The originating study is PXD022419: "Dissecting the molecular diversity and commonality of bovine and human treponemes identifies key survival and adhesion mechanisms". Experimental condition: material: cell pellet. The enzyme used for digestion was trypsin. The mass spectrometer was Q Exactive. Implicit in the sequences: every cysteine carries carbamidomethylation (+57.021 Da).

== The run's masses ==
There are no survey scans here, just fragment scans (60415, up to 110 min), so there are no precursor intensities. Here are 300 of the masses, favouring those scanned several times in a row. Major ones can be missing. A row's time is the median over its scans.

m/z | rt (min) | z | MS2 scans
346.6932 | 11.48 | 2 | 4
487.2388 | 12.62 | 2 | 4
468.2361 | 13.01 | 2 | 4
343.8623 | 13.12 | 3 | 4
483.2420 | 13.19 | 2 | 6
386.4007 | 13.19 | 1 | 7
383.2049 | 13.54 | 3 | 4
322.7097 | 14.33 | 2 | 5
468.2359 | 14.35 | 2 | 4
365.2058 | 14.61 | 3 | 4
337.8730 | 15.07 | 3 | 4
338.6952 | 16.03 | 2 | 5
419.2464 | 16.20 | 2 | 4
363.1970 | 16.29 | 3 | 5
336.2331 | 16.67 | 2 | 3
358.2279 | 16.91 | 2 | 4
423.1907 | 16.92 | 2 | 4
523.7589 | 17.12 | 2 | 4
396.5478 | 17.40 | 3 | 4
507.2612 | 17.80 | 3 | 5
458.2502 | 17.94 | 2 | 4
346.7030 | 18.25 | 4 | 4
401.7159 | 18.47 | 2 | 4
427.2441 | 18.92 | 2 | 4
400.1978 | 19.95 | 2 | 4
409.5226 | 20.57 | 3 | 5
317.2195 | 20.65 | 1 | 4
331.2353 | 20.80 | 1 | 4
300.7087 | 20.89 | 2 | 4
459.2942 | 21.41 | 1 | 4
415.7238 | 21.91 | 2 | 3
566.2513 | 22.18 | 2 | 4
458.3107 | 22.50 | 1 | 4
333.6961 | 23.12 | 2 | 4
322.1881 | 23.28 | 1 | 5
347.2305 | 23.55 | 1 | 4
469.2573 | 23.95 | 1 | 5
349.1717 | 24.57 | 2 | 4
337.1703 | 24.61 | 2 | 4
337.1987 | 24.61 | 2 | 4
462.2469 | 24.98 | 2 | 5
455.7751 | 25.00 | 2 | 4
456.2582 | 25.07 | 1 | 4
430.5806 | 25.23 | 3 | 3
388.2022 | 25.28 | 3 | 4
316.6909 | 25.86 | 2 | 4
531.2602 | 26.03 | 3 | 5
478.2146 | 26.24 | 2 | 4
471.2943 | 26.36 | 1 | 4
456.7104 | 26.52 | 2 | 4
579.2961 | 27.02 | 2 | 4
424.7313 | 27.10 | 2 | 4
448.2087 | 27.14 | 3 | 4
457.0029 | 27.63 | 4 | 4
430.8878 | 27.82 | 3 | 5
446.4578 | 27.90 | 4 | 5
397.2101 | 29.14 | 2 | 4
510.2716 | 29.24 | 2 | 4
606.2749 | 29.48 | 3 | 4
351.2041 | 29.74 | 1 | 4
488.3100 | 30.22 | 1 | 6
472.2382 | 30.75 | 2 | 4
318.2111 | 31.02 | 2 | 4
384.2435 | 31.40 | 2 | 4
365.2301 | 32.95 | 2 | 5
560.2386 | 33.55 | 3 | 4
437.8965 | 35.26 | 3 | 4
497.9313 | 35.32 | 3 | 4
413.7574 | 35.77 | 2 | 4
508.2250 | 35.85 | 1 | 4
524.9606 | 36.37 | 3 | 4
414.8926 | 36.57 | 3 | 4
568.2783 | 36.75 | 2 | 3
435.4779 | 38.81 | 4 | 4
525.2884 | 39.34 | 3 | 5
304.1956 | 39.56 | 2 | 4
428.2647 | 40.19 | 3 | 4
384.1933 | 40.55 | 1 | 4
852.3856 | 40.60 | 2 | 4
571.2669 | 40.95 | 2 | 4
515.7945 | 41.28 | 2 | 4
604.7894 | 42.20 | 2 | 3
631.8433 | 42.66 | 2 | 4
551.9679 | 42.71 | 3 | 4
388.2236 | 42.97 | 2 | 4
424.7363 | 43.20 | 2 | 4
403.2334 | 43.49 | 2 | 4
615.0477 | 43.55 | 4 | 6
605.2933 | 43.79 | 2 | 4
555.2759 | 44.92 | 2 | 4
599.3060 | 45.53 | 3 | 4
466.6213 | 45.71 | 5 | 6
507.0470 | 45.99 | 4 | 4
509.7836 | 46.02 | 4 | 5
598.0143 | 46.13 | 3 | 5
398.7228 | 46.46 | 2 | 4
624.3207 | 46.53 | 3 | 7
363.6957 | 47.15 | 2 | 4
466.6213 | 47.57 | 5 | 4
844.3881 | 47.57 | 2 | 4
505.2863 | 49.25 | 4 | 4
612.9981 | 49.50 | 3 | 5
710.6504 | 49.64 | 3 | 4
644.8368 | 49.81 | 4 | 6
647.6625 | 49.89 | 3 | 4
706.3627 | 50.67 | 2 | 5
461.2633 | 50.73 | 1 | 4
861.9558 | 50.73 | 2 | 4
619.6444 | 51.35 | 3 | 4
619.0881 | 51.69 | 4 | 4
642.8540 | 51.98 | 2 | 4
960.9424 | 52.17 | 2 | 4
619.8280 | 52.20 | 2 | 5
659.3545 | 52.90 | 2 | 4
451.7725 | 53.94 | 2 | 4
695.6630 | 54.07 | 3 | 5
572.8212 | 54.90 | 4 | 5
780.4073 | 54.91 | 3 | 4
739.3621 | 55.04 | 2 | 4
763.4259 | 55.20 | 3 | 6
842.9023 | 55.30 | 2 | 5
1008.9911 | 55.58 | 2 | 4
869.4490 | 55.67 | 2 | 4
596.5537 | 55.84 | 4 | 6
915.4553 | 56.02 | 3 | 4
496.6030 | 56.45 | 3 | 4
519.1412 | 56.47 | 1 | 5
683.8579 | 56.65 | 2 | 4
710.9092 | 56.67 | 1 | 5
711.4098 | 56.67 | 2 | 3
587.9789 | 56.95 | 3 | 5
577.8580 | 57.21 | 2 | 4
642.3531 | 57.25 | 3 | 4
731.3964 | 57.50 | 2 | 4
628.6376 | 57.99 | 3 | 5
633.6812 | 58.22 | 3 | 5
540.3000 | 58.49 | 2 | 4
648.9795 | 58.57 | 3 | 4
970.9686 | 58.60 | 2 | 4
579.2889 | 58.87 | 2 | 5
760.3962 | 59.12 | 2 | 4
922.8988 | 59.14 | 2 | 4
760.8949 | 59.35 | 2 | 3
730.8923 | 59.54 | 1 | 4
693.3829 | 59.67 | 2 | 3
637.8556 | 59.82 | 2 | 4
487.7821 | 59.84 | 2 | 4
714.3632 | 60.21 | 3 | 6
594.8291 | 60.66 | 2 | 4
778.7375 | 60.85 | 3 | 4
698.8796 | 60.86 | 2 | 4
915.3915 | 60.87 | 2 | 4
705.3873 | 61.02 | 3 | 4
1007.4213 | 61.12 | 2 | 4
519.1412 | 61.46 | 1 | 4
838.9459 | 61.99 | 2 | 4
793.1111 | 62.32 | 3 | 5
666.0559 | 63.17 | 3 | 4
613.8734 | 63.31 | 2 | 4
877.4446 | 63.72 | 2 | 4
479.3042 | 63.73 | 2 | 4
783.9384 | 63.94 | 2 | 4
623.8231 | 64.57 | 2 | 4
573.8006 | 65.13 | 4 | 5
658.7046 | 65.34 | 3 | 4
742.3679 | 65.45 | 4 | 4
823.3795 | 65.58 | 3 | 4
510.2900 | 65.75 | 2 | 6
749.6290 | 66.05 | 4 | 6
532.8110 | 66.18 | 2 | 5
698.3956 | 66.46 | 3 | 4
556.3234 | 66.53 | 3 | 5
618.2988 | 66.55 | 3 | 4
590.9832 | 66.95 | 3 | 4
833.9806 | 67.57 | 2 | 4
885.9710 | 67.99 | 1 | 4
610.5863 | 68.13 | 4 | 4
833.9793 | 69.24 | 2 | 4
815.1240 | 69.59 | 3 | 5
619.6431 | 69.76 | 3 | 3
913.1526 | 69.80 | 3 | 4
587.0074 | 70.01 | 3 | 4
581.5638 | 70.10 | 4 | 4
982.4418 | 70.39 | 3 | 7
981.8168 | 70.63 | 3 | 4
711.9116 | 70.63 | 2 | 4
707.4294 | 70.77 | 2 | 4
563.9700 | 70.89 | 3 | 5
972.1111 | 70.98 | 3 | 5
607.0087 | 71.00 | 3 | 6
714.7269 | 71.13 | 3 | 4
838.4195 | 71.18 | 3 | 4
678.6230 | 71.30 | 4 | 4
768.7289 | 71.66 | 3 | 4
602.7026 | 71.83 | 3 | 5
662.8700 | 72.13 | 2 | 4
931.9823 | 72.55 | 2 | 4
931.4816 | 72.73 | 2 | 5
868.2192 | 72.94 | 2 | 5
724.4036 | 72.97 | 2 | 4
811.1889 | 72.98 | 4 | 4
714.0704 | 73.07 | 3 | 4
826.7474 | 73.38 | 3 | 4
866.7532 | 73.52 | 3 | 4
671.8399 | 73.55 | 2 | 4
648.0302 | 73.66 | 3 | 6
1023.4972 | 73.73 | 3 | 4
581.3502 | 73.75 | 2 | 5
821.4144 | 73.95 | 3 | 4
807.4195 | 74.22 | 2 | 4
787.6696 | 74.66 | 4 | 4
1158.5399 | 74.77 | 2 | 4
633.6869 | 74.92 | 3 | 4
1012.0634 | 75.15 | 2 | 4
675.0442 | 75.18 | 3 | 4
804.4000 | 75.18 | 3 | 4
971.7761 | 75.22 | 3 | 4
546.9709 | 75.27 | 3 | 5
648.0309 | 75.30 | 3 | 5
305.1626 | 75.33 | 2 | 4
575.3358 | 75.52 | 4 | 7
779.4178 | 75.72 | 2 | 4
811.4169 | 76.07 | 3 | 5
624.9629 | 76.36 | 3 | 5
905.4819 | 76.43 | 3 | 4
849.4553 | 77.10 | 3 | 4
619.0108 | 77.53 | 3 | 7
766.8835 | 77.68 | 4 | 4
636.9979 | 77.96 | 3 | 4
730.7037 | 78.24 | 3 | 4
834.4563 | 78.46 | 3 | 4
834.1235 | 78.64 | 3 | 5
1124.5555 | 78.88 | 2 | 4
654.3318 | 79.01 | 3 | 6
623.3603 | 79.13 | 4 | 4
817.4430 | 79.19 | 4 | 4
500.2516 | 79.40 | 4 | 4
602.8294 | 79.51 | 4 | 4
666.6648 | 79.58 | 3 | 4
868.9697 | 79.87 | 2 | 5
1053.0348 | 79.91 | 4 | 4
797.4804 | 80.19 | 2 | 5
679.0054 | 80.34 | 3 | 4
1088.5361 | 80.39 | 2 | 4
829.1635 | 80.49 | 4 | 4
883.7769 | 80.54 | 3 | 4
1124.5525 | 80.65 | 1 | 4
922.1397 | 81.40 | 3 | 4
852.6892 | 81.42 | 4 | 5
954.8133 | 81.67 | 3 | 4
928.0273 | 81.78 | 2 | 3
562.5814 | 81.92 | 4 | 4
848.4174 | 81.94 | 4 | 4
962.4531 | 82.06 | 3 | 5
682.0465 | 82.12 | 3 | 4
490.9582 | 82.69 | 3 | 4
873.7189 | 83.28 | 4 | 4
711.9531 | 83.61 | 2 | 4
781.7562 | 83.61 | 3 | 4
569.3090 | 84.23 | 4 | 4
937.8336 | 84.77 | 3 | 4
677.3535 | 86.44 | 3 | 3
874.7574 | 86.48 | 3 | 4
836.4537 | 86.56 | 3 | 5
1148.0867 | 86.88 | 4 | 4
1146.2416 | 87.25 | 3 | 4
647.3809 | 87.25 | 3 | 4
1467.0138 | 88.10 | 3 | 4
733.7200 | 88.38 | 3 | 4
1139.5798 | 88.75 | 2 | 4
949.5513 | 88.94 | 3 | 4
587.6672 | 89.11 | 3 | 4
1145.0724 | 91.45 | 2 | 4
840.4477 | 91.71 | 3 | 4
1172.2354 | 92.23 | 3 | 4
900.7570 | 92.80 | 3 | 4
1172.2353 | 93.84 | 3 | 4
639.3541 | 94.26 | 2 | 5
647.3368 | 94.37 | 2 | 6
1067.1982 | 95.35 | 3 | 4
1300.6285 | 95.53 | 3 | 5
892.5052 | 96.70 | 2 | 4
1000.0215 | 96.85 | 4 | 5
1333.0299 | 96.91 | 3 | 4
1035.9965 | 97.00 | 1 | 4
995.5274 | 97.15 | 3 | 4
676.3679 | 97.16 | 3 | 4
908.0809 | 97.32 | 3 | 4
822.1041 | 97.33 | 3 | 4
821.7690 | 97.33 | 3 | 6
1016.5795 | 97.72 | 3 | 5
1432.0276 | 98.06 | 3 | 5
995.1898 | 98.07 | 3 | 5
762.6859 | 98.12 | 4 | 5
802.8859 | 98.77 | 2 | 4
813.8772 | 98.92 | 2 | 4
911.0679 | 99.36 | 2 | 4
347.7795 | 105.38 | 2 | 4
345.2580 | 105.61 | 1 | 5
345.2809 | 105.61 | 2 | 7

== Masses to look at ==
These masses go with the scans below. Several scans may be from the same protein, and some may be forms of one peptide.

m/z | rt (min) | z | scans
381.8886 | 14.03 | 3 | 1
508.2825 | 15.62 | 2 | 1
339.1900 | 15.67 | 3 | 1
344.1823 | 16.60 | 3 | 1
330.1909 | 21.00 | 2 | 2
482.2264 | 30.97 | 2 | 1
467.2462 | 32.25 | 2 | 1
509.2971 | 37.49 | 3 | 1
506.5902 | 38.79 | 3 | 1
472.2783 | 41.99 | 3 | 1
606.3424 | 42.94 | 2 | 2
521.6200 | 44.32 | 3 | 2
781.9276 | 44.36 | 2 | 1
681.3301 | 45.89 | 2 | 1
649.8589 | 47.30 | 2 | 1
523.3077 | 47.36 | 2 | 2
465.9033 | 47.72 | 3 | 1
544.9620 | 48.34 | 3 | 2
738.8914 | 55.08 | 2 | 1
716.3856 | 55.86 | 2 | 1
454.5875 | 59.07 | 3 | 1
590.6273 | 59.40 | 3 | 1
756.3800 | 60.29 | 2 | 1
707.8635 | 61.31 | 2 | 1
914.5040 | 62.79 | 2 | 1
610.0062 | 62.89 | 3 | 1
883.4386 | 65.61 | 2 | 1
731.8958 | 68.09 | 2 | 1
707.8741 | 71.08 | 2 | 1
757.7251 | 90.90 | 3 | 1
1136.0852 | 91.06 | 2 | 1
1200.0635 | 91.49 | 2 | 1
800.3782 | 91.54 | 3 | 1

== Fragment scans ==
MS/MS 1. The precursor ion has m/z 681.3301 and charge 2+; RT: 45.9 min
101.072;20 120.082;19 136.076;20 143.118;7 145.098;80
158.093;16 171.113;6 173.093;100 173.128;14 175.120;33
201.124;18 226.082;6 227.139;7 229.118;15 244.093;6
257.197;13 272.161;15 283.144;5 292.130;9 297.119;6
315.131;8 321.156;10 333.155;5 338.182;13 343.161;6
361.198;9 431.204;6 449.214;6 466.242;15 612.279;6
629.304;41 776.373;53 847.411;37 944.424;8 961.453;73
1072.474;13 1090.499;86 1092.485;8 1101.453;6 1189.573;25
Top candidate: TAVENAFYQYR
ID confidence: 0.99
Competing matches: nothing close
What each peak is:
m/z 101.072: imm Q
m/z 120.082: imm F
m/z 136.076: imm Y
m/z 143.118: internal AV-CO
m/z 145.098: a2
m/z 158.093: y1-NH3
m/z 171.113: internal AV
m/z 173.093: b2
m/z 175.120: y1
m/z 201.124: internal VE-CO
m/z 226.082: internal EN-H2O
m/z 229.118: internal VE
m/z 244.093: internal EN
m/z 272.161: b3
m/z 292.130: internal YQ
m/z 297.119: internal ENA-H2O
m/z 315.131: internal ENA
m/z 321.156: y2-NH3
m/z 333.155: internal NAF
m/z 338.182: y2
m/z 343.161: internal VEN
m/z 449.214: y3-NH3
m/z 466.242: y3
m/z 612.279: y4-NH3
m/z 629.304: y4
m/z 776.373: y5
m/z 847.411: y6
m/z 944.424: y7-NH3
m/z 961.453: y7
m/z 1090.499: y8
m/z 1189.573: y9

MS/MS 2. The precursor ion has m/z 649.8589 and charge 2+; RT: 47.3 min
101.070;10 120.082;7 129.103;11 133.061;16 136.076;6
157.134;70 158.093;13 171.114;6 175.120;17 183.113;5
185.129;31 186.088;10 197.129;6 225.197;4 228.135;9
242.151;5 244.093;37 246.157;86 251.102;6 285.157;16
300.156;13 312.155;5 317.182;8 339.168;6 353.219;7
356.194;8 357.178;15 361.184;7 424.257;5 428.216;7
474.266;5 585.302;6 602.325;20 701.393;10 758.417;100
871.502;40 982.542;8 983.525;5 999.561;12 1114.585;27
Top candidate: AIDQLGVQIDAR
ID confidence: 0.99
Competing matches: nothing close
What each peak is:
m/z 101.070: imm Q
m/z 157.134: a2
m/z 158.093: y1-NH3
m/z 171.114: internal LG
m/z 175.120: y1
m/z 185.129: b2
m/z 228.135: internal VQ
m/z 242.151: internal QL
m/z 244.093: internal DQ
m/z 246.157: y2
m/z 285.157: internal GVQ
m/z 300.156: b3
m/z 357.178: internal IDQ
m/z 361.184: y3
m/z 428.216: b4
m/z 474.266: y4
m/z 585.302: y5-NH3
m/z 602.325: y5
m/z 701.393: y6
m/z 758.417: y7
m/z 871.502: y8
m/z 982.542: y9-NH3
m/z 999.561: y9
m/z 1114.585: y10

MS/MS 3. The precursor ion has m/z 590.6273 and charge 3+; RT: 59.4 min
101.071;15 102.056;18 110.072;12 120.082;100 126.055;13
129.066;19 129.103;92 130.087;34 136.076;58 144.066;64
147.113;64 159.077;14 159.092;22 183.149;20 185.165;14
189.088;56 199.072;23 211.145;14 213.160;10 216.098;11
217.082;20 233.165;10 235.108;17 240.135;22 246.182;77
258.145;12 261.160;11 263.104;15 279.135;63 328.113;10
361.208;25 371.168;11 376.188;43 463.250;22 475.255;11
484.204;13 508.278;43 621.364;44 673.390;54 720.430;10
Top candidate: DTEEKDFGQVLFDVK
ID confidence: 0.99
Competing matches: nothing close
What each peak is:
m/z 101.071: imm Q
m/z 102.056: imm E
m/z 120.082: imm F
m/z 129.103: y1-H2O
m/z 130.087: y1-NH3
m/z 147.113: y1
m/z 185.165: internal VL-CO
m/z 189.088: a2
m/z 199.072: b2-H2O
m/z 213.160: internal VL
m/z 217.082: b2
m/z 233.165: internal LF-CO
m/z 235.108: internal DF-CO
m/z 240.135: internal EK-H2O
m/z 246.182: y2
m/z 258.145: internal EK
m/z 261.160: internal LF
m/z 263.104: internal DF
m/z 328.113: b3-H2O
m/z 361.208: y3
m/z 376.188: internal LFD
m/z 475.255: internal VLFD
m/z 508.278: y4
m/z 621.364: y5
m/z 720.430: y6

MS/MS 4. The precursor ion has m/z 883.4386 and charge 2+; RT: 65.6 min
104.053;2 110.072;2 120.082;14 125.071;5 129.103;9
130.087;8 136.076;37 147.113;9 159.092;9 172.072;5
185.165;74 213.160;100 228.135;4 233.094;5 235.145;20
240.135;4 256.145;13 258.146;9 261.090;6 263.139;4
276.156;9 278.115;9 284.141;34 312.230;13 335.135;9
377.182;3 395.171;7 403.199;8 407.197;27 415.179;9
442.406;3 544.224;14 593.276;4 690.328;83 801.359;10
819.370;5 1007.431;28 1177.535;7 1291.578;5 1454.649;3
Top candidate: LVVYNGLGMEPWMEK
ID confidence: 0.99
Competing matches: nothing close
What each peak is:
m/z 104.053: imm M
m/z 129.103: y1-H2O
m/z 130.087: y1-NH3
m/z 136.076: imm Y
m/z 147.113: y1
m/z 159.092: imm W
m/z 172.072: internal NG
m/z 185.165: a2
m/z 213.160: b2
m/z 228.135: internal GLG
m/z 233.094: internal ME-CO
m/z 235.145: internal VY-CO
m/z 256.145: internal PW-CO
m/z 258.146: y2-H2O
m/z 261.090: internal ME
m/z 263.139: internal VY
m/z 276.156: y2
m/z 278.115: internal YN
m/z 284.141: internal PW
m/z 312.230: b3
m/z 335.135: internal YNG
m/z 377.182: internal VYN
m/z 407.197: y3
m/z 415.179: internal PWM
m/z 544.224: internal MEPW
m/z 593.276: y4
m/z 690.328: y5
m/z 801.359: y6-H2O
m/z 819.370: y6
m/z 1007.431: y8
m/z 1177.535: y10
m/z 1291.578: y11
m/z 1454.649: y12

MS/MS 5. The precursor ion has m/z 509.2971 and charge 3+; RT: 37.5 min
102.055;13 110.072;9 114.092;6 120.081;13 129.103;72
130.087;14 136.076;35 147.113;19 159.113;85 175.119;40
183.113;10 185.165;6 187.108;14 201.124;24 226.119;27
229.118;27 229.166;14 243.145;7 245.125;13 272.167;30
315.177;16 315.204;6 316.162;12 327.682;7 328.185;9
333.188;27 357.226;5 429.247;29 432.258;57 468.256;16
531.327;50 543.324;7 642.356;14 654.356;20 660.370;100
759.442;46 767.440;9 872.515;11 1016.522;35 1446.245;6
Top candidate: SVKNPQLVEVVASR
ID confidence: 0.99
Competing matches: nothing close
What each peak is:
m/z 102.055: imm E
m/z 159.113: a2
m/z 175.119: y1
m/z 187.108: b2
m/z 201.124: internal VE-CO
m/z 226.119: internal PQ
m/z 229.118: internal VE
m/z 243.145: internal KN
m/z 245.125: y2-NH3
m/z 315.177: y3-H2O
m/z 315.204: b3
m/z 316.162: y3-NH3
m/z 327.682: b6(2+)
m/z 328.185: internal VEV
m/z 333.188: y3
m/z 429.247: b4
m/z 432.258: y4
m/z 468.256: internal KNPQ
m/z 531.327: y5
m/z 642.356: y6-H2O
m/z 654.356: b6
m/z 660.370: y6
m/z 759.442: y7
m/z 767.440: b7
m/z 872.515: y8

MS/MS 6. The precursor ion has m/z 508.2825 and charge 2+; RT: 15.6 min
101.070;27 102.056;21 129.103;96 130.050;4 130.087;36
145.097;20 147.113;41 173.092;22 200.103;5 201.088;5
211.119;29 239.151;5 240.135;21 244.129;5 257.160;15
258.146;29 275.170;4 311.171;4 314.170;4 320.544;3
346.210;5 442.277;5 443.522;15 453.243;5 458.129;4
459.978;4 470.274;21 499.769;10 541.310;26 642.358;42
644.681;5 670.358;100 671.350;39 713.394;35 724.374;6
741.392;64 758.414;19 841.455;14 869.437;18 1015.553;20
Top candidate: ARLEAEAQK
ID confidence: 0.99
Competing matches: nothing close
What each peak is:
m/z 101.070: imm Q
m/z 102.056: imm E
m/z 129.103: y1-H2O
m/z 130.087: y1-NH3
m/z 147.113: y1
m/z 173.092: internal EA-CO
m/z 200.103: internal AQ
m/z 201.088: internal EA
m/z 211.119: b2-NH3
m/z 257.160: y2-H2O
m/z 258.146: y2-NH3
m/z 275.170: y2
m/z 314.170: internal LEA
m/z 346.210: y3
m/z 442.277: a4
m/z 453.243: b4-NH3
m/z 470.274: b4
m/z 499.769: prec-NH3(2+)
m/z 541.310: b5
m/z 642.358: a6
m/z 670.358: b6
m/z 713.394: a7
m/z 741.392: b7
m/z 1015.553: prec

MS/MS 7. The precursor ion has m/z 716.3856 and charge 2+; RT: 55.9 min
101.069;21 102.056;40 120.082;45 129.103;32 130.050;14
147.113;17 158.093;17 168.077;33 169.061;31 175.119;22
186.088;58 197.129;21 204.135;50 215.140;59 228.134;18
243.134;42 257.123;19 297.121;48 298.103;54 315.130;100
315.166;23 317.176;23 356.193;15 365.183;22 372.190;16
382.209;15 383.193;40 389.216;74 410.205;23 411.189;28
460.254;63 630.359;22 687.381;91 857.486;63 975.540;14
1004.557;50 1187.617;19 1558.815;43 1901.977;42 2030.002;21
Top candidate: QGEIFGIGGLAGQGK
ID confidence: 0.99
Competing matches: nothing close
What each peak is:
m/z 101.069: a1
m/z 102.056: imm E
m/z 120.082: imm F
m/z 129.103: y1-H2O
m/z 147.113: y1
m/z 158.093: a2
m/z 168.077: b2-H2O
m/z 169.061: b2-NH3
m/z 186.088: b2
m/z 204.135: y2
m/z 215.140: internal EI-CO
m/z 228.134: internal GIG
m/z 243.134: internal EI
m/z 257.123: internal AGQ
m/z 297.121: b3-H2O
m/z 298.103: b3-NH3
m/z 315.130: b3
m/z 315.166: y3-NH3
m/z 372.190: y4-NH3
m/z 389.216: y4
m/z 410.205: b4-H2O
m/z 411.189: b4-NH3
m/z 460.254: y5
m/z 630.359: y7
m/z 687.381: y8
m/z 857.486: y10
m/z 1004.557: y11

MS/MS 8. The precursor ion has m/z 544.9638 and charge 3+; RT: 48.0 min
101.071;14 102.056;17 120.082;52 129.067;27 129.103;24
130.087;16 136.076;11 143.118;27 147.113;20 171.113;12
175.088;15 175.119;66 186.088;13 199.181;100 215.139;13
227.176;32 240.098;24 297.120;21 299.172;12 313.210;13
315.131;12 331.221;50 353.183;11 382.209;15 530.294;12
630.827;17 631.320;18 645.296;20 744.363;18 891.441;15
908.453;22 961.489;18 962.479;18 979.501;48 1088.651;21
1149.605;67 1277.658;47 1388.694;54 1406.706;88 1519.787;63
Top candidate: ILEQGIAFVSEDRR
ID confidence: 0.99
Competing matches: nothing close
What each peak is:
m/z 101.071: imm Q
m/z 102.056: imm E
m/z 120.082: imm F
m/z 143.118: internal GI-CO
m/z 171.113: internal GI
m/z 175.119: y1
m/z 186.088: internal QG
m/z 199.181: a2
m/z 227.176: b2
m/z 297.120: internal EQG-H2O
m/z 299.172: internal QGI
m/z 313.210: y2-H2O
m/z 315.131: internal EQG
m/z 331.221: y2
m/z 630.827: y11-NH3(2+)
m/z 645.296: y5-NH3
m/z 744.363: y6-NH3
m/z 891.441: y7-NH3
m/z 908.453: y7
m/z 961.489: y8-H2O
m/z 962.479: y8-NH3
m/z 979.501: y8
m/z 1149.605: y10
m/z 1277.658: y11
m/z 1388.694: y12-H2O
m/z 1406.706: y12
m/z 1519.787: y13

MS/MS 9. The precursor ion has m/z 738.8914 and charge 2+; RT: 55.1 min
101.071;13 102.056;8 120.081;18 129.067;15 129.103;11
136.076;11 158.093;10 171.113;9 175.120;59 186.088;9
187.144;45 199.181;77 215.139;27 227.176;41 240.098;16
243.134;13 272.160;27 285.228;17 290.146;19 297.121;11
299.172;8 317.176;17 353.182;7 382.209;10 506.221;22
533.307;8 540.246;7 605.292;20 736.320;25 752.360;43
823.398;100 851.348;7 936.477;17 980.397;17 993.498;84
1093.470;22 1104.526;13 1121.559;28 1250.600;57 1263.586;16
Against scan 8, this peptide measures about 156.10 Da lighter. Recurring here: scan 8's b2 and y1. Shifted by that mass: that scan's y7 to 752.360 (y6 here), y8 to 823.398 (y7 here), y10 to 993.498 (y9 here), y11 to 1121.559 (y10 here), y12 to 1250.600 (y11 here).
Top candidate: ILEQGIAFVSEDR
ID confidence: 0.99
Competing matches: nothing close
What each peak is:
m/z 101.071: imm Q
m/z 102.056: imm E
m/z 120.081: imm F
m/z 158.093: y1-NH3
m/z 171.113: internal GI
m/z 175.120: y1
m/z 186.088: internal QG
m/z 199.181: a2
m/z 215.139: internal LE-CO
m/z 227.176: b2
m/z 243.134: internal LE
m/z 290.146: y2
m/z 299.172: internal QGI
m/z 506.221: y4
m/z 605.292: y5
m/z 752.360: y6
m/z 823.398: y7
m/z 936.477: y8
m/z 993.498: y9
m/z 1104.526: y10-NH3
m/z 1121.559: y10
m/z 1250.600: y11

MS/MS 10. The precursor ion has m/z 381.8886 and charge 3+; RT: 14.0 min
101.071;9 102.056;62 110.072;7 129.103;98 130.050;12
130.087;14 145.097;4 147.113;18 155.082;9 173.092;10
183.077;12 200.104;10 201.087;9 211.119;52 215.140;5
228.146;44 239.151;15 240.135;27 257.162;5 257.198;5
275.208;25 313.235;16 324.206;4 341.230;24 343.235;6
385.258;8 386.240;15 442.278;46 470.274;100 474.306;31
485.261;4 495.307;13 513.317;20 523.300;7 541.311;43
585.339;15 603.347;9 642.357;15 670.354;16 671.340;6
Relative to scan 6, the neutral mass is about 128.09 Da heavier. Recurring here: that scan's b4, b5, b6 and y1. Shifted by that mass: scan 6's y3 to 474.306 (y4 here).
Top candidate: ARLEAEAQKK
ID confidence: 0.99
Competing matches: nothing close
What each peak is:
m/z 101.071: imm Q
m/z 102.056: imm E
m/z 129.103: y1-H2O
m/z 130.087: y1-NH3
m/z 147.113: y1
m/z 173.092: internal EA-CO
m/z 183.077: internal EA-H2O
m/z 200.104: internal AQ
m/z 201.087: internal EA
m/z 211.119: b2-NH3
m/z 228.146: b2
m/z 257.162: internal QK
m/z 257.198: y2-H2O
m/z 275.208: y2
m/z 313.235: a3
m/z 324.206: b3-NH3
m/z 341.230: b3
m/z 385.258: y3-H2O
m/z 386.240: y3-NH3
m/z 442.278: a4
m/z 470.274: b4
m/z 474.306: y4
m/z 513.317: a5
m/z 523.300: b5-H2O
m/z 541.311: b5
m/z 585.339: y5-H2O
m/z 603.347: y5
m/z 642.357: a6
m/z 670.354: b6

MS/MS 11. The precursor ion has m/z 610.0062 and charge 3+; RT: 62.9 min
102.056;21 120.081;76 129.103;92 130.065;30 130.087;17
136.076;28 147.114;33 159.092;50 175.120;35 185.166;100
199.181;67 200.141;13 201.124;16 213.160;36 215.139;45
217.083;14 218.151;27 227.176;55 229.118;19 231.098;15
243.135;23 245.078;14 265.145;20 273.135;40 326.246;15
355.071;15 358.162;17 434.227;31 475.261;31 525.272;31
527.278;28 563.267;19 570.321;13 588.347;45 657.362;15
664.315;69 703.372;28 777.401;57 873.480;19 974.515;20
Top candidate: ILVLDEPTAVLTESEAK
ID confidence: 0.99
Competing matches: nothing close
What each peak is:
m/z 102.056: imm E
m/z 129.103: y1-H2O
m/z 130.087: y1-NH3
m/z 147.114: y1
m/z 199.181: a2
m/z 200.141: y2-H2O
m/z 201.124: y2-NH3
m/z 218.151: y2
m/z 227.176: b2
m/z 273.135: y5-H2O(2+)
m/z 326.246: b3
m/z 358.162: internal LDE
m/z 434.227: y4
m/z 563.267: y5
m/z 664.315: y6
m/z 777.401: y7
Likely interfering peptide: IVNWLEEGFKNETGIDLGKDR, charge 4, m/z 609.07; its peaks: y1 175.120, b2 213.160, y4 475.261, y5 588.347, y6 703.372, y8 873.480

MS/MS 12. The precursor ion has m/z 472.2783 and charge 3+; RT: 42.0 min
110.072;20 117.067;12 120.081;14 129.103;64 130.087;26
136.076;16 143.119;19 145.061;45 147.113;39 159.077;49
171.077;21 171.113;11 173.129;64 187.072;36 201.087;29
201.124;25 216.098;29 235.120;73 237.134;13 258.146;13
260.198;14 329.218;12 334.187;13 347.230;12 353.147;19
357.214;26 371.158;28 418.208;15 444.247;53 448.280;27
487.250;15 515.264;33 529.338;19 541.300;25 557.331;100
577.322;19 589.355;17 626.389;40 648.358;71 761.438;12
Top candidate: SIKDIPIAETSIK
ID confidence: 0.99
Competing matches: nothing close
What each peak is:
m/z 129.103: y1-H2O
m/z 130.087: y1-NH3
m/z 147.113: y1
m/z 173.129: a2
m/z 201.124: b2
m/z 260.198: y2
m/z 329.218: b3
m/z 347.230: y3
m/z 357.214: internal IKD
m/z 444.247: b4
m/z 448.280: y4
m/z 529.338: a5
m/z 557.331: b5
m/z 577.322: y5
m/z 648.358: y6
m/z 761.438: y7

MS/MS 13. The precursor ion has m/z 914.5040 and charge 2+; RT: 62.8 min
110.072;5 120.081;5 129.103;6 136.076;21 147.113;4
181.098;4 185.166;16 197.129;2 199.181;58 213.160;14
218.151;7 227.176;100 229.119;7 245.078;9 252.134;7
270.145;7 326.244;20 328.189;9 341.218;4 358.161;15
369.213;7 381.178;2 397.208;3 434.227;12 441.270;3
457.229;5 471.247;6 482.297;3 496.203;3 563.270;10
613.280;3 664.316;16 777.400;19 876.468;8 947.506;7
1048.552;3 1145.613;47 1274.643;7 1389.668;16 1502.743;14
Same neutral mass as scan 11, at another charge and at about the same time. Recurring here: scan 11's b2, b3, y1, y2, y4, y5, y6 and y7.
Top candidate: ILVLDEPTAVLTESEAK
ID confidence: 0.99
Competing matches: nothing close
What each peak is:
m/z 129.103: y1-H2O
m/z 147.113: y1
m/z 185.166: internal LV-CO
m/z 199.181: a2
m/z 213.160: internal LV
m/z 218.151: y2
m/z 227.176: b2
m/z 229.119: internal LD
m/z 245.078: internal DE
m/z 252.134: internal PTA-H2O
m/z 270.145: internal PTA
m/z 326.244: b3
m/z 328.189: internal VLD
m/z 358.161: internal LDE
m/z 369.213: internal PTAV
m/z 434.227: y4
m/z 441.270: internal LVLD
m/z 457.229: internal VLDE
m/z 482.297: internal PTAVL
m/z 563.270: y5
m/z 664.316: y6
m/z 777.400: y7
m/z 876.468: y8
m/z 947.506: y9
m/z 1048.552: y10
m/z 1145.613: y11
m/z 1274.643: y12
m/z 1389.668: y13

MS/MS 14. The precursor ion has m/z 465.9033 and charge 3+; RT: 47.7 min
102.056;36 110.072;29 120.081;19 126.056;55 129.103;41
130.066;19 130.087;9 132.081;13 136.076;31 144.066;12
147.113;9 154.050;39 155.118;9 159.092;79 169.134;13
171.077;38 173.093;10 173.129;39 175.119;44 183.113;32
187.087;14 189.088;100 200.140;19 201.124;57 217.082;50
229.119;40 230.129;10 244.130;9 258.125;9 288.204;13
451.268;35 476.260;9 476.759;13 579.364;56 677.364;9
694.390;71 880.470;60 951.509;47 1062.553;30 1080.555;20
Top candidate: SEVEAWDKYIR
ID confidence: 0.99
Competing matches: nothing close
What each peak is:
m/z 102.056: imm E
m/z 136.076: imm Y
m/z 159.092: imm W
m/z 175.119: y1
m/z 189.088: a2
m/z 201.124: internal EV-CO
m/z 217.082: b2
m/z 229.119: internal EV
m/z 230.129: internal AW-CO
m/z 244.130: internal DK
m/z 258.125: internal AW
m/z 288.204: y2
m/z 451.268: y3
m/z 476.260: y7(2+)
m/z 579.364: y4
m/z 677.364: y5-NH3
m/z 694.390: y5
m/z 880.470: y6
m/z 951.509: y7
m/z 1080.555: y8

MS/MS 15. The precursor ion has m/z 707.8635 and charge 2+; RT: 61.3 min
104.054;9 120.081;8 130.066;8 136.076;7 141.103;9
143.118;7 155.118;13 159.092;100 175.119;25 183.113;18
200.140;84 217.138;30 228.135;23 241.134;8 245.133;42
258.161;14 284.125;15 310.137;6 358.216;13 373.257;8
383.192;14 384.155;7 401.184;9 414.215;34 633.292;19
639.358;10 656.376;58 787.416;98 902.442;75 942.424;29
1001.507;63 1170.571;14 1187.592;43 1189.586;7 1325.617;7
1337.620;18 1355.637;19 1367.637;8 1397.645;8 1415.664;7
Top candidate: NLWVDMPGEVVR
ID confidence: 0.99
Competing matches: nothing close
What each peak is:
m/z 104.054: imm M
m/z 159.092: imm W
m/z 175.119: y1
m/z 200.140: a2
m/z 228.135: b2
m/z 284.125: internal PGE
m/z 373.257: y3
m/z 383.192: internal PGEV
m/z 401.184: internal WVD
m/z 414.215: b3
m/z 656.376: y6
m/z 787.416: y7
m/z 902.442: y8
m/z 1001.507: y9
m/z 1170.571: y10-NH3
m/z 1187.592: y10

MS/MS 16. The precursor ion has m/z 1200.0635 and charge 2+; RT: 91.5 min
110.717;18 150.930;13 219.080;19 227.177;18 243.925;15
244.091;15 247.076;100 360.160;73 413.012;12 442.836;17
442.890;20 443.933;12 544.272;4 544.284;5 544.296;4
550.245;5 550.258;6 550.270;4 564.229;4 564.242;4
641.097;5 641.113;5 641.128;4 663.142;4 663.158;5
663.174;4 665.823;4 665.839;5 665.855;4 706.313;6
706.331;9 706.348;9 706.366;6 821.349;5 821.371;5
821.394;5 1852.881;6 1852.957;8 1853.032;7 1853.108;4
Top candidate: DMLIAMLYQDAAELDGVNSSDK
ID confidence: 0.90
Competing matches: nothing close
What each peak is:
m/z 219.080: a2
m/z 227.177: internal LI
m/z 247.076: b2
m/z 360.160: b3
m/z 544.284: b5
m/z 550.245: y5
m/z 706.331: y7
m/z 821.371: y8

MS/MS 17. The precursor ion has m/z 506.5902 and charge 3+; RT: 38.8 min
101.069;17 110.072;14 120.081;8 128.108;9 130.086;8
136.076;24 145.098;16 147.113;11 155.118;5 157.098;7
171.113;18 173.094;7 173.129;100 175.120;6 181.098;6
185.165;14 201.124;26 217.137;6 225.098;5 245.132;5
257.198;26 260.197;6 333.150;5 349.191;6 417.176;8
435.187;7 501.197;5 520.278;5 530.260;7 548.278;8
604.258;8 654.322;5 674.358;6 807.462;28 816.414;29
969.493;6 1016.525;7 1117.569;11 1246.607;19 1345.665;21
Relative to scan 1, the neutral mass is about 156.10 Da heavier. Recurring here: that scan's b2 and y1. Moved by the same mass: that scan's y7 to 1117.569 (y8 here), y8 to 1246.607 (y9 here), y9 to 1345.665 (y10 here).
Top candidate: TAVENAFYQYRR
ID confidence: 0.90
Competing matches: nothing close
What each peak is:
m/z 120.081: imm F
m/z 136.076: imm Y
m/z 145.098: a2
m/z 173.094: b2
m/z 175.120: y1
m/z 1117.569: y8
m/z 1246.607: y9
m/z 1345.665: y10

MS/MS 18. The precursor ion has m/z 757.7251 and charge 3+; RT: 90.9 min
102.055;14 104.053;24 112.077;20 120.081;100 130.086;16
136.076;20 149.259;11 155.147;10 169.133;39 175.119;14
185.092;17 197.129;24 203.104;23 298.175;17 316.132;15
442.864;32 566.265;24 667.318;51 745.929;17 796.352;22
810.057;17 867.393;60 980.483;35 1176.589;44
Top candidate: TTLMSILFGMPVIAETGGYGGR
ID confidence: 0.90
Competing matches: nothing close
What each peak is:
m/z 102.055: imm E
m/z 104.053: imm M
m/z 120.081: imm F
m/z 136.076: imm Y
m/z 169.133: internal PV-CO
m/z 175.119: y1
m/z 185.092: b2-H2O
m/z 197.129: internal PV
m/z 203.104: b2
m/z 298.175: b3-H2O
m/z 566.265: y6
m/z 667.318: y7
m/z 796.352: y8
m/z 867.393: y9
m/z 980.483: y10
m/z 1176.589: y12

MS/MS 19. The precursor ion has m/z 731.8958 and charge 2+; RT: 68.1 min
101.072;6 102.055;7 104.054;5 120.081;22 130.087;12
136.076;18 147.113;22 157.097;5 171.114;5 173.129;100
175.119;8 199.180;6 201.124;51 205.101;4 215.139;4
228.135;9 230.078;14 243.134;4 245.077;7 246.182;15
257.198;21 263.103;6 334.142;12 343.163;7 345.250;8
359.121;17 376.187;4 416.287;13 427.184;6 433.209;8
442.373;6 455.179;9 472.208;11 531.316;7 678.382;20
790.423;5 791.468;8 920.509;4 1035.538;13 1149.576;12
Top candidate: SLINDEIFDAVVK
ID confidence: 0.99
Competing matches: nothing close
What each peak is:
m/z 102.055: imm E
m/z 120.081: imm F
m/z 130.087: y1-NH3
m/z 147.113: y1
m/z 171.114: internal AV
m/z 173.129: a2
m/z 201.124: b2
m/z 215.139: internal EI-CO
m/z 228.135: internal IN
m/z 230.078: internal ND
m/z 243.134: internal EI
m/z 245.077: internal DE
m/z 246.182: y2
m/z 263.103: internal FD
m/z 334.142: internal FDA
m/z 343.163: internal IND
m/z 345.250: y3
m/z 359.121: internal NDE
m/z 376.187: internal IFD
m/z 416.287: y4
m/z 433.209: internal FDAV
m/z 472.208: internal INDE
m/z 531.316: y5
m/z 678.382: y6
m/z 791.468: y7
m/z 920.509: y8
m/z 1035.538: y9
m/z 1149.576: y10

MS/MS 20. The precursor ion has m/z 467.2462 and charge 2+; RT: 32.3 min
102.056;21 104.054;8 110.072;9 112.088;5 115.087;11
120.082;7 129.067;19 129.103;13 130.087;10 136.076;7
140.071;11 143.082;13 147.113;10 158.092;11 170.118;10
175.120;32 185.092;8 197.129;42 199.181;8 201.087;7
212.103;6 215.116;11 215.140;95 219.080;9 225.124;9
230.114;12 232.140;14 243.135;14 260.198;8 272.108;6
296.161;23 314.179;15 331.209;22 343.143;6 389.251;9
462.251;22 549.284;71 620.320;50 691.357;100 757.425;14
Top candidate: EIAASMVGR
ID confidence: 0.99
Competing matches: nothing close
What each peak is:
m/z 102.056: a1
m/z 104.054: imm M
m/z 112.088: imm R-NH3
m/z 115.087: internal AA-CO
m/z 143.082: internal AA
m/z 158.092: y1-NH3
m/z 175.120: y1
m/z 212.103: internal AAS-H2O
m/z 215.116: y2-NH3
m/z 215.140: a2
m/z 219.080: internal SM
m/z 225.124: b2-H2O
m/z 230.114: internal AAS
m/z 232.140: y2
m/z 243.135: b2
m/z 296.161: b3-H2O
m/z 314.179: y3-NH3
m/z 331.209: y3
m/z 462.251: y4
m/z 549.284: y5
m/z 620.320: y6
m/z 691.357: y7

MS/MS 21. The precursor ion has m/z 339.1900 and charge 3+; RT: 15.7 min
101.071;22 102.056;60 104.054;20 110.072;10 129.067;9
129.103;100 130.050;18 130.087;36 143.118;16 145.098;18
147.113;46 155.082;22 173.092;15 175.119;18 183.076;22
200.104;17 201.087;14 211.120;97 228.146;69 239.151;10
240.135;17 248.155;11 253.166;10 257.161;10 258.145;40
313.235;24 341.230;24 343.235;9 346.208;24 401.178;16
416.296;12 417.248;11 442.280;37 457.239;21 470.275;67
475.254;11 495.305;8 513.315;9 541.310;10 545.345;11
Same neutral mass as scan 6, in a different charge state and at about the same time. Shared peaks include that scan's b4, b5, y1 and y3.
Top candidate: ARLEAEAQK
ID confidence: 0.99
Competing matches: nothing close
What each peak is:
m/z 101.071: imm Q
m/z 102.056: imm E
m/z 129.103: y1-H2O
m/z 130.087: y1-NH3
m/z 147.113: y1
m/z 173.092: internal EA-CO
m/z 183.076: internal EA-H2O
m/z 200.104: internal AQ
m/z 201.087: internal EA
m/z 211.120: b2-NH3
m/z 228.146: b2
m/z 257.161: y2-H2O
m/z 258.145: y2-NH3
m/z 313.235: a3
m/z 341.230: b3
m/z 346.208: y3
m/z 442.280: a4
m/z 457.239: y4-H2O
m/z 470.275: b4
m/z 475.254: y4
m/z 513.315: a5
m/z 541.310: b5

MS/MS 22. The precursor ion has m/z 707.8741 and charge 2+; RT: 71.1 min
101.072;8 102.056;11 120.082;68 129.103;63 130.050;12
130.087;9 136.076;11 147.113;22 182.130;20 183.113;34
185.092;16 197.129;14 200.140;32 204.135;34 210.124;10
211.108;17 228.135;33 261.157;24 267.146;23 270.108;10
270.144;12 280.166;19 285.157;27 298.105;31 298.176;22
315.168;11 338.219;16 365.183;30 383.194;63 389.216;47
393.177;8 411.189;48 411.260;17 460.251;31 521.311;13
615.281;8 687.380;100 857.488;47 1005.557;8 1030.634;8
Compared with scan 7, this peptide measures about 17.02 Da lighter. Recurring here: that scan's y1, y2, y4, y5, y8 and y10. Moved by the same mass: scan 7's b3 to 298.105.
Top candidate: [Gln->pyro-Glu]-QGEIFGIGGLAGQGK
ID confidence: 0.99
Competing matches: nothing close
What each peak is:
m/z 101.072: imm Q
m/z 102.056: imm E
m/z 120.082: imm F
m/z 129.103: y1-H2O
m/z 130.087: y1-NH3
m/z 147.113: y1
m/z 204.135: y2
m/z 228.135: internal GIG
m/z 270.108: a3
m/z 285.157: internal GIGG
m/z 298.105: b3
m/z 315.168: y3-NH3
m/z 383.194: a4
m/z 389.216: y4
m/z 393.177: b4-H2O
m/z 411.189: b4
m/z 460.251: y5
m/z 615.281: b6
m/z 687.380: y8
m/z 857.488: y10

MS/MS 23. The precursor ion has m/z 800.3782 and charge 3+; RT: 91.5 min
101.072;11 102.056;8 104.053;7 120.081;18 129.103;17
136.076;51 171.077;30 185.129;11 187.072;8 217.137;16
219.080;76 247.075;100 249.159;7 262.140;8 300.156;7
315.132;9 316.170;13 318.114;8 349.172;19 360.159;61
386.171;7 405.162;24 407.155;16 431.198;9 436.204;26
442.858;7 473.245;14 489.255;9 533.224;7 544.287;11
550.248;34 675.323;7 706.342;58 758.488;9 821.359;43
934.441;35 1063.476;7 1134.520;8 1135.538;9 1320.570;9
Same neutral mass as scan 16, in a different charge state and at about the same time. Shared peaks include scan 16's b2, b3, b5, y5, y7 and y8.
Top candidate: DMLIAMLYQDAAELDGVNSSDK
ID confidence: 0.99
Competing matches: nothing close
What each peak is:
m/z 101.072: imm Q
m/z 102.056: imm E
m/z 104.053: imm M
m/z 129.103: y1-H2O
m/z 136.076: imm Y
m/z 185.129: internal IA
m/z 187.072: internal DA
m/z 219.080: a2
m/z 247.075: b2
m/z 262.140: y2
m/z 315.132: internal QDA
m/z 316.170: internal IAM
m/z 349.172: y3
m/z 360.159: b3
m/z 407.155: internal YQD
m/z 436.204: y4
m/z 473.245: b4
m/z 533.224: y5-NH3
m/z 544.287: b5
m/z 550.248: y5
m/z 675.323: b6
m/z 706.342: y7
m/z 821.359: y8
m/z 934.441: y9
m/z 1063.476: y10
m/z 1134.520: y11
m/z 1320.570: y13

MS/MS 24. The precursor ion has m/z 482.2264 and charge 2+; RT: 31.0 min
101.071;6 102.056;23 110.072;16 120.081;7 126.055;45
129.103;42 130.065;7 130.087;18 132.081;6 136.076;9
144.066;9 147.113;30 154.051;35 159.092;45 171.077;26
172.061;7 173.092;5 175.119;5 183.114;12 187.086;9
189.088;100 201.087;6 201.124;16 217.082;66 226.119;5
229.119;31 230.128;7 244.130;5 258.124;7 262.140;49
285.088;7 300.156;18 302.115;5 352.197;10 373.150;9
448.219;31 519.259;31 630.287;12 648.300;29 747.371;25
Against scan 14, the neutral mass is about 432.25 Da lighter. Recurring here: that scan's b2. Moved by the same mass: scan 14's y4 to 147.113 (y1 here), y5 to 262.140 (y2 here), y6 to 448.219 (y3 here), y7 to 519.259 (y4 here), y8 to 648.300 (y5 here).
Top candidate: SEVEAWDK
ID confidence: 0.99
Competing matches: nothing close
What each peak is:
m/z 102.056: imm E
m/z 129.103: y1-H2O
m/z 130.087: y1-NH3
m/z 147.113: y1
m/z 159.092: imm W
m/z 173.092: internal EA-CO
m/z 189.088: a2
m/z 201.087: internal EA
m/z 201.124: internal EV-CO
m/z 217.082: b2
m/z 229.119: internal EV
m/z 230.128: internal AW-CO
m/z 244.130: y2-H2O
m/z 258.124: internal AW
m/z 262.140: y2
m/z 300.156: internal VEA
m/z 302.115: internal WD
m/z 373.150: internal AWD
m/z 448.219: y3
m/z 519.259: y4
m/z 630.287: y5-H2O
m/z 648.300: y5
m/z 747.371: y6

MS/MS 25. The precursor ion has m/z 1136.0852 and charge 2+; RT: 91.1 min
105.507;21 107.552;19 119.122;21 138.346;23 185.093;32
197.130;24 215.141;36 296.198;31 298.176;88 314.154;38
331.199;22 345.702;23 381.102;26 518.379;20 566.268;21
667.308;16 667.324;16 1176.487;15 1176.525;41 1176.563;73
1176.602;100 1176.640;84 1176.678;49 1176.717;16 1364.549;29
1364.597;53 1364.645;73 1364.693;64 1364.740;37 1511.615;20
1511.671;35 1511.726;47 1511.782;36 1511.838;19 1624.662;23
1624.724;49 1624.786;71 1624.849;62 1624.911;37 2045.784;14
The same neutral mass as scan 18, at another charge and at about the same time. The peaks in common include that scan's y6, y7 and y12.
Top candidate: TTLMSILFGMPVIAETGGYGGR
ID confidence: 0.90
Competing matches: nothing close
What each peak is:
m/z 185.093: b2-H2O
m/z 298.176: b3-H2O
m/z 566.268: y6
m/z 667.308: y7
m/z 1176.602: y12
m/z 1364.645: y14
m/z 1511.726: y15
m/z 1624.786: y16

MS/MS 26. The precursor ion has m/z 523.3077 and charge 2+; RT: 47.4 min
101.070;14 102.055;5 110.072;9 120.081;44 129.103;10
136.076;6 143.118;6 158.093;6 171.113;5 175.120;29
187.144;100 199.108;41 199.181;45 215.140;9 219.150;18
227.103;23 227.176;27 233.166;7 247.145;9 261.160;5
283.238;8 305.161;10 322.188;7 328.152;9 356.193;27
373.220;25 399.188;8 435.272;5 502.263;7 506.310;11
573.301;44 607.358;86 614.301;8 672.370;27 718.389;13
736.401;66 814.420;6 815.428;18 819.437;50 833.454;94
Top candidate: ILFVAEPTR
ID confidence: 0.90
Competing matches: LLFVAEPTR (0.10)
These differ only by I and L, which have the same mass.
What each peak is (best match):
m/z 102.055: imm E
m/z 120.081: imm F
m/z 158.093: y1-NH3
m/z 175.120: y1
m/z 199.181: a2
m/z 227.176: b2
m/z 328.152: internal EPT
m/z 356.193: y3-NH3
m/z 373.220: y3
m/z 399.188: internal AEPT
m/z 502.263: y4
m/z 573.301: y5
m/z 672.370: y6
m/z 819.437: y7
Likely interfering peptide: TIPETAIFR, charge 2, m/z 524.30; its peaks: b2 215.140, y2 322.188, y3 435.272, y4 506.310, y5 607.358, y6 736.401, y7 833.454

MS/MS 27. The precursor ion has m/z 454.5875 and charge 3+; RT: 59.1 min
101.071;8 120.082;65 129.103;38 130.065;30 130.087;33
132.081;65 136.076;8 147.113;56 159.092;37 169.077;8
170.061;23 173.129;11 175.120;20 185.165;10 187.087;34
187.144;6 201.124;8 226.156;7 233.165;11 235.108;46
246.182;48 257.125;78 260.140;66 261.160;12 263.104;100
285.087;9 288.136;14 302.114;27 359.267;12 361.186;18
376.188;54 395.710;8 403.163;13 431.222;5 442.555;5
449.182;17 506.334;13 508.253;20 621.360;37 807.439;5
Top candidate: KPSLLSDIFGER
ID confidence: 0.90
Competing matches: nothing close
What each peak is:
m/z 120.082: imm F
m/z 175.120: y1
m/z 226.156: b2
m/z 361.186: y3
m/z 508.253: y4
Likely interfering peptide: TWDFLVK, charge 2, m/z 454.75; its peaks: y1 147.113, y2 246.182, b2 288.136, y3 359.267, b3 403.163, y4 506.334, y5 621.360, y6 807.439

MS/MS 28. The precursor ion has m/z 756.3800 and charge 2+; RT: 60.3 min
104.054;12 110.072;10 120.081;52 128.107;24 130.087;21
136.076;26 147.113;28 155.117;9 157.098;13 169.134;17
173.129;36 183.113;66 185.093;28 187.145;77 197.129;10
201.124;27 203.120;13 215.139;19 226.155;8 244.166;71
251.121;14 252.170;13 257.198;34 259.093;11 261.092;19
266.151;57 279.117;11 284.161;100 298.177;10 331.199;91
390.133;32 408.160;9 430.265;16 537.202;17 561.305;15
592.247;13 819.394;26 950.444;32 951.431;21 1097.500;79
Top candidate: VTTIFMEEMVSPK
ID confidence: 0.99
Competing matches: nothing close
What each peak is:
m/z 104.054: imm M
m/z 120.081: imm F
m/z 130.087: y1-NH3
m/z 147.113: y1
m/z 157.098: internal SP-CO
m/z 173.129: a2
m/z 183.113: b2-H2O
m/z 185.093: internal SP
m/z 187.145: internal TI-CO
m/z 197.129: internal TI-H2O
m/z 201.124: b2
m/z 215.139: internal TI
m/z 226.155: y2-H2O
m/z 244.166: y2
m/z 251.121: internal FM-CO
m/z 259.093: internal EE
m/z 261.092: internal ME
m/z 279.117: internal FM
m/z 284.161: b3-H2O
m/z 331.199: y3
m/z 390.133: internal MEE
m/z 408.160: internal FME
m/z 430.265: y4
m/z 537.202: internal FMEE
m/z 561.305: y5
m/z 819.394: y7
m/z 950.444: y8
m/z 1097.500: y9

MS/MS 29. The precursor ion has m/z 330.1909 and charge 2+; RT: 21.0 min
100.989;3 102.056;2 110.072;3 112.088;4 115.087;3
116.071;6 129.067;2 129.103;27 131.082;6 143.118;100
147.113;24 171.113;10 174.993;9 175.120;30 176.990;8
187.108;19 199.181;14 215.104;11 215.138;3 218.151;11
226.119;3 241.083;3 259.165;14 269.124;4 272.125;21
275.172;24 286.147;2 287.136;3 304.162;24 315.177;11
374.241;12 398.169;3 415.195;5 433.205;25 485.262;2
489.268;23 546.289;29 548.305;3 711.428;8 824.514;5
Top candidate: GIDVGAK
ID confidence: 0.95
Competing matches: nothing close
What each peak is:
m/z 129.103: y1-H2O
m/z 143.118: a2
m/z 147.113: y1
m/z 171.113: b2
m/z 218.151: y2
m/z 272.125: internal DVG
m/z 275.172: y3
m/z 374.241: y4
m/z 489.268: y5

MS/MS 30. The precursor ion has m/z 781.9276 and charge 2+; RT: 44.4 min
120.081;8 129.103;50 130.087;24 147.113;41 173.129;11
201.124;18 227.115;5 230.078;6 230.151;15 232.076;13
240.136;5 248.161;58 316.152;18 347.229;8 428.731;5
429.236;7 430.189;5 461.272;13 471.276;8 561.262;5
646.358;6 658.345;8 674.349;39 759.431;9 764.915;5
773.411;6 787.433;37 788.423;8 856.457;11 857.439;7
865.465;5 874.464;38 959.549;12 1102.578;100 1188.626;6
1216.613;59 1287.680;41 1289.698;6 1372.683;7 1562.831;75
Top candidate: SRDTTILSLDNVTK
ID confidence: 0.99
Competing matches: nothing close
What each peak is:
m/z 129.103: y1-H2O
m/z 130.087: y1-NH3
m/z 147.113: y1
m/z 173.129: internal LS-CO
m/z 201.124: internal LS
m/z 227.115: b2-NH3
m/z 230.078: internal DN
m/z 230.151: y2-H2O
m/z 248.161: y2
m/z 316.152: internal SLD
m/z 347.229: y3
m/z 428.731: b8-H2O(2+)
m/z 429.236: internal LSLD
m/z 461.272: y4
m/z 561.262: b5
m/z 658.345: b12(2+)
m/z 674.349: b6
m/z 759.431: a7
m/z 773.411: prec-NH3(2+)
m/z 787.433: b7
m/z 856.457: b8-H2O
m/z 857.439: b8-NH3
m/z 874.464: b8
m/z 1102.578: b10
m/z 1188.626: a11
m/z 1216.613: b11
m/z 1562.831: prec

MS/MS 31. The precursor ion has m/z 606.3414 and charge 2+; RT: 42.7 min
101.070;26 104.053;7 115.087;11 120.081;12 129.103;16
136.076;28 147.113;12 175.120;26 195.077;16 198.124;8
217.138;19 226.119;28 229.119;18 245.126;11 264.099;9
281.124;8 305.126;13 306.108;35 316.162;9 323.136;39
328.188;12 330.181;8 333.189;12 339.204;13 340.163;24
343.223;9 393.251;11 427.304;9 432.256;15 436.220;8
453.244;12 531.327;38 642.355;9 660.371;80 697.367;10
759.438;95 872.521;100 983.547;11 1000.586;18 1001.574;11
Against scan 5, the neutral mass is about 314.20 Da lighter. Shared peaks include scan 5's y1, y3, y4, y5, y6, y7 and y8. Shifted by that mass: that scan's b6 to 340.163 (b3 here), b7 to 453.244 (b4 here).
Top candidate: NPQLVEVVASR
ID confidence: 0.99
Competing matches: nothing close
What each peak is:
m/z 101.070: imm Q
m/z 175.120: y1
m/z 195.077: b2-NH3
m/z 198.124: internal PQ-CO
m/z 226.119: internal PQ
m/z 229.119: internal VE
m/z 245.126: y2-NH3
m/z 316.162: y3-NH3
m/z 323.136: b3-NH3
m/z 328.188: internal VEV
m/z 333.189: y3
m/z 339.204: internal PQL
m/z 340.163: b3
m/z 432.256: y4
m/z 436.220: b4-NH3
m/z 453.244: b4
m/z 531.327: y5
m/z 642.355: y6-H2O
m/z 660.371: y6
m/z 759.438: y7
m/z 872.521: y8
m/z 983.547: y9-NH3
m/z 1000.586: y9

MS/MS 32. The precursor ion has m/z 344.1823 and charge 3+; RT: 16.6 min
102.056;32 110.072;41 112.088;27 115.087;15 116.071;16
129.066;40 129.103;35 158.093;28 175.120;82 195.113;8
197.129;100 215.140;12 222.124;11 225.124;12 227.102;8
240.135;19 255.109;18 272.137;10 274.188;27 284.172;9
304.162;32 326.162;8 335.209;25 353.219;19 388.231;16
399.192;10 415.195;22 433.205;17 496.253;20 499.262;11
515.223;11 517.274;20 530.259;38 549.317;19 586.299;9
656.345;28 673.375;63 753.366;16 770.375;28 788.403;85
Top candidate: EIDRENVR
ID confidence: 0.99
Competing matches: nothing close
What each peak is:
m/z 102.056: a1
m/z 112.088: imm R-NH3
m/z 158.093: y1-NH3
m/z 175.120: y1
m/z 215.140: a2
m/z 225.124: b2-H2O
m/z 272.137: internal DR
m/z 274.188: y2
m/z 388.231: y3
m/z 496.253: b4-H2O
m/z 499.262: y4-H2O
m/z 515.223: internal DREN
m/z 517.274: y4
m/z 656.345: y5-NH3
m/z 673.375: y5
m/z 788.403: y6

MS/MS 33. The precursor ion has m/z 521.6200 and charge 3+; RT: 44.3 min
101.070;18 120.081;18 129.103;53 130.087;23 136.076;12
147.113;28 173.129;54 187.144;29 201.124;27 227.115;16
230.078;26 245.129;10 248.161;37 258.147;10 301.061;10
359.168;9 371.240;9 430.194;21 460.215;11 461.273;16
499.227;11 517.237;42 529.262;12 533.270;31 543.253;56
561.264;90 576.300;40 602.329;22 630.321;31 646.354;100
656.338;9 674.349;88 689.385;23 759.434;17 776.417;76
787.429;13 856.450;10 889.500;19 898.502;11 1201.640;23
Same neutral mass as scan 30, in a different charge state and at about the same time. The peaks in common include scan 30's b5, b6, b7, y1, y2 and y4.
Top candidate: SRDTTILSLDNVTK
ID confidence: 0.99
Competing matches: nothing close
What each peak is:
m/z 129.103: y1-H2O
m/z 130.087: y1-NH3
m/z 147.113: y1
m/z 173.129: internal LS-CO
m/z 201.124: internal LS
m/z 227.115: b2-NH3
m/z 230.078: internal DN
m/z 248.161: y2
m/z 359.168: b3
m/z 430.194: internal SLDN
m/z 460.215: b4
m/z 461.273: y4
m/z 533.270: a5
m/z 543.253: b5-H2O
m/z 561.264: b5
m/z 576.300: y5
m/z 646.354: a6
m/z 656.338: b6-H2O
m/z 674.349: b6
m/z 689.385: y6
m/z 759.434: a7
m/z 776.417: y7
m/z 787.429: b7
m/z 856.450: b8-H2O
m/z 889.500: y8

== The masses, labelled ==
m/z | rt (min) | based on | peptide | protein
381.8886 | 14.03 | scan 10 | ARLEAEAQKK | FTR1 family iron permease (A0A0B7H0Z9)
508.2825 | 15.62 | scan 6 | ARLEAEAQK | FTR1 family iron permease (A0A0B7H0Z9)
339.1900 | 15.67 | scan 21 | ARLEAEAQK | FTR1 family iron permease (A0A0B7H0Z9)
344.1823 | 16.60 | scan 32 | EIDRENVR | ABC transporter, ATP-binding protein (A0A0B7GYK8)
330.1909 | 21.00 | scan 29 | GIDVGAK | ABC transporter, ATP-binding protein (A0A0B7GYK8)
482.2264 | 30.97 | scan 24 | SEVEAWDK | FTR1 family iron permease (A0A0B7H0Z9)
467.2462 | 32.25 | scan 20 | EIAASMVGR | ABC transporter, ATP-binding protein (A0A0B7GYK8)
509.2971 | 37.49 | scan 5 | SVKNPQLVEVVASR | ABC transporter substrate-binding protein (A0A0B7GXI0)
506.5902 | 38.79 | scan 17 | TAVENAFYQYRR | FTR1 family iron permease (A0A0B7H0Z9)
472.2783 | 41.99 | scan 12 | SIKDIPIAETSIK | ABC transporter, ATP-binding protein (A0A0B7GYK8)
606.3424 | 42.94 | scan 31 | NPQLVEVVASR | ABC transporter substrate-binding protein (A0A0B7GXI0)
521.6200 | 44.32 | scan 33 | SRDTTILSLDNVTK | ABC transporter, ATP-binding protein (A0A0B7GYK8)
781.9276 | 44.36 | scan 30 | SRDTTILSLDNVTK | ABC transporter, ATP-binding protein (A0A0B7GYK8)
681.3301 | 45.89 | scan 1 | TAVENAFYQYR | FTR1 family iron permease (A0A0B7H0Z9)
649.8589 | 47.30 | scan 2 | AIDQLGVQIDAR | ABC transporter, ATP-binding protein (A0A0B7GYK8)
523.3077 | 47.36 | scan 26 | ILFVAEPTR | ABC transporter, ATP-binding protein (A0A0B7GYK8)
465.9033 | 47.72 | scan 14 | SEVEAWDKYIR | FTR1 family iron permease (A0A0B7H0Z9)
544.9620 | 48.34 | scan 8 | ILEQGIAFVSEDRR | ABC transporter, ATP-binding protein (A0A0B7GYK8)
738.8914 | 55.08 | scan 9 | ILEQGIAFVSEDR | ABC transporter, ATP-binding protein (A0A0B7GYK8)
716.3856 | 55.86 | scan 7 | QGEIFGIGGLAGQGK | ABC transporter, ATP-binding protein (A0A0B7GYK8)
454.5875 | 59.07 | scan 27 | KPSLLSDIFGER | ABC transporter, ATP-binding protein (A0A0B7GYK8)
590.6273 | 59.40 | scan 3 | DTEEKDFGQVLFDVK | ABC transporter, ATP-binding protein (A0A0B7GYK8)
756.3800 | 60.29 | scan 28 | VTTIFMEEMVSPK | ABC transporter substrate-binding protein (A0A0B7GXI0)
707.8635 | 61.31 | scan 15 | NLWVDMPGEVVR | ABC transporter, ATP-binding protein (A0A0B7GYK8)
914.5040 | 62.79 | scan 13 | ILVLDEPTAVLTESEAK | ABC transporter, ATP-binding protein (A0A0B7GYK8)
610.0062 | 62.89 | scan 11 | ILVLDEPTAVLTESEAK | ABC transporter, ATP-binding protein (A0A0B7GYK8)
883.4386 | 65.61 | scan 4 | LVVYNGLGMEPWMEK | ABC transporter substrate-binding protein (A0A0B7GXI0)
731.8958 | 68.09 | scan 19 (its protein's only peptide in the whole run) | SLINDEIFDAVVK | DUF4868 domain-containing protein (A0AAE6M8X6) (rests on one peptide)
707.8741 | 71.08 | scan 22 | [Gln->pyro-Glu]-QGEIFGIGGLAGQGK | ABC transporter, ATP-binding protein (A0A0B7GYK8)
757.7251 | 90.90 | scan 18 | TTLMSILFGMPVIAETGGYGGR | ABC transporter, ATP-binding protein (A0A0B7GYK8)
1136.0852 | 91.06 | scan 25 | TTLMSILFGMPVIAETGGYGGR | ABC transporter, ATP-binding protein (A0A0B7GYK8)
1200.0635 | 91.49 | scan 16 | DMLIAMLYQDAAELDGVNSSDK | FTR1 family iron permease (A0A0B7H0Z9)
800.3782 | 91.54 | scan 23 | DMLIAMLYQDAAELDGVNSSDK | FTR1 family iron permease (A0A0B7H0Z9)

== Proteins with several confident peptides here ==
- Scans 1, 6, 10, 14, 16, 17, 21, 23 and 24: 7 peptides of FTR1 family iron permease (FUT82_07540, A0A0B7H0Z9, Treponema phagedenis). These scans cover residues 98-109, 125-146, 251-261 and 419-428 of its 428 residues.
- Scans 2, 3, 7, 8, 9, 11, 12, 13, 15, 18, 20, 22, 25, 26, 27, 29, 30, 32 and 33: 15 peptides of ABC transporter, ATP-binding protein (FUT82_04210, A0A0B7GYK8, Treponema phagedenis). These scans cover residues 2-15, 47-68, 116-127, 143-154, 173-197, 238-259, 267-293, 301-315, 347-360 and 447-462 of its 526 residues.
- Scans 4, 5, 28 and 31: 4 peptides of ABC transporter substrate-binding protein (FUT82_09415, A0A0B7GXI0, Treponema phagedenis). These scans cover residues 84-98, 102-115 and 252-264 of its 309 residues.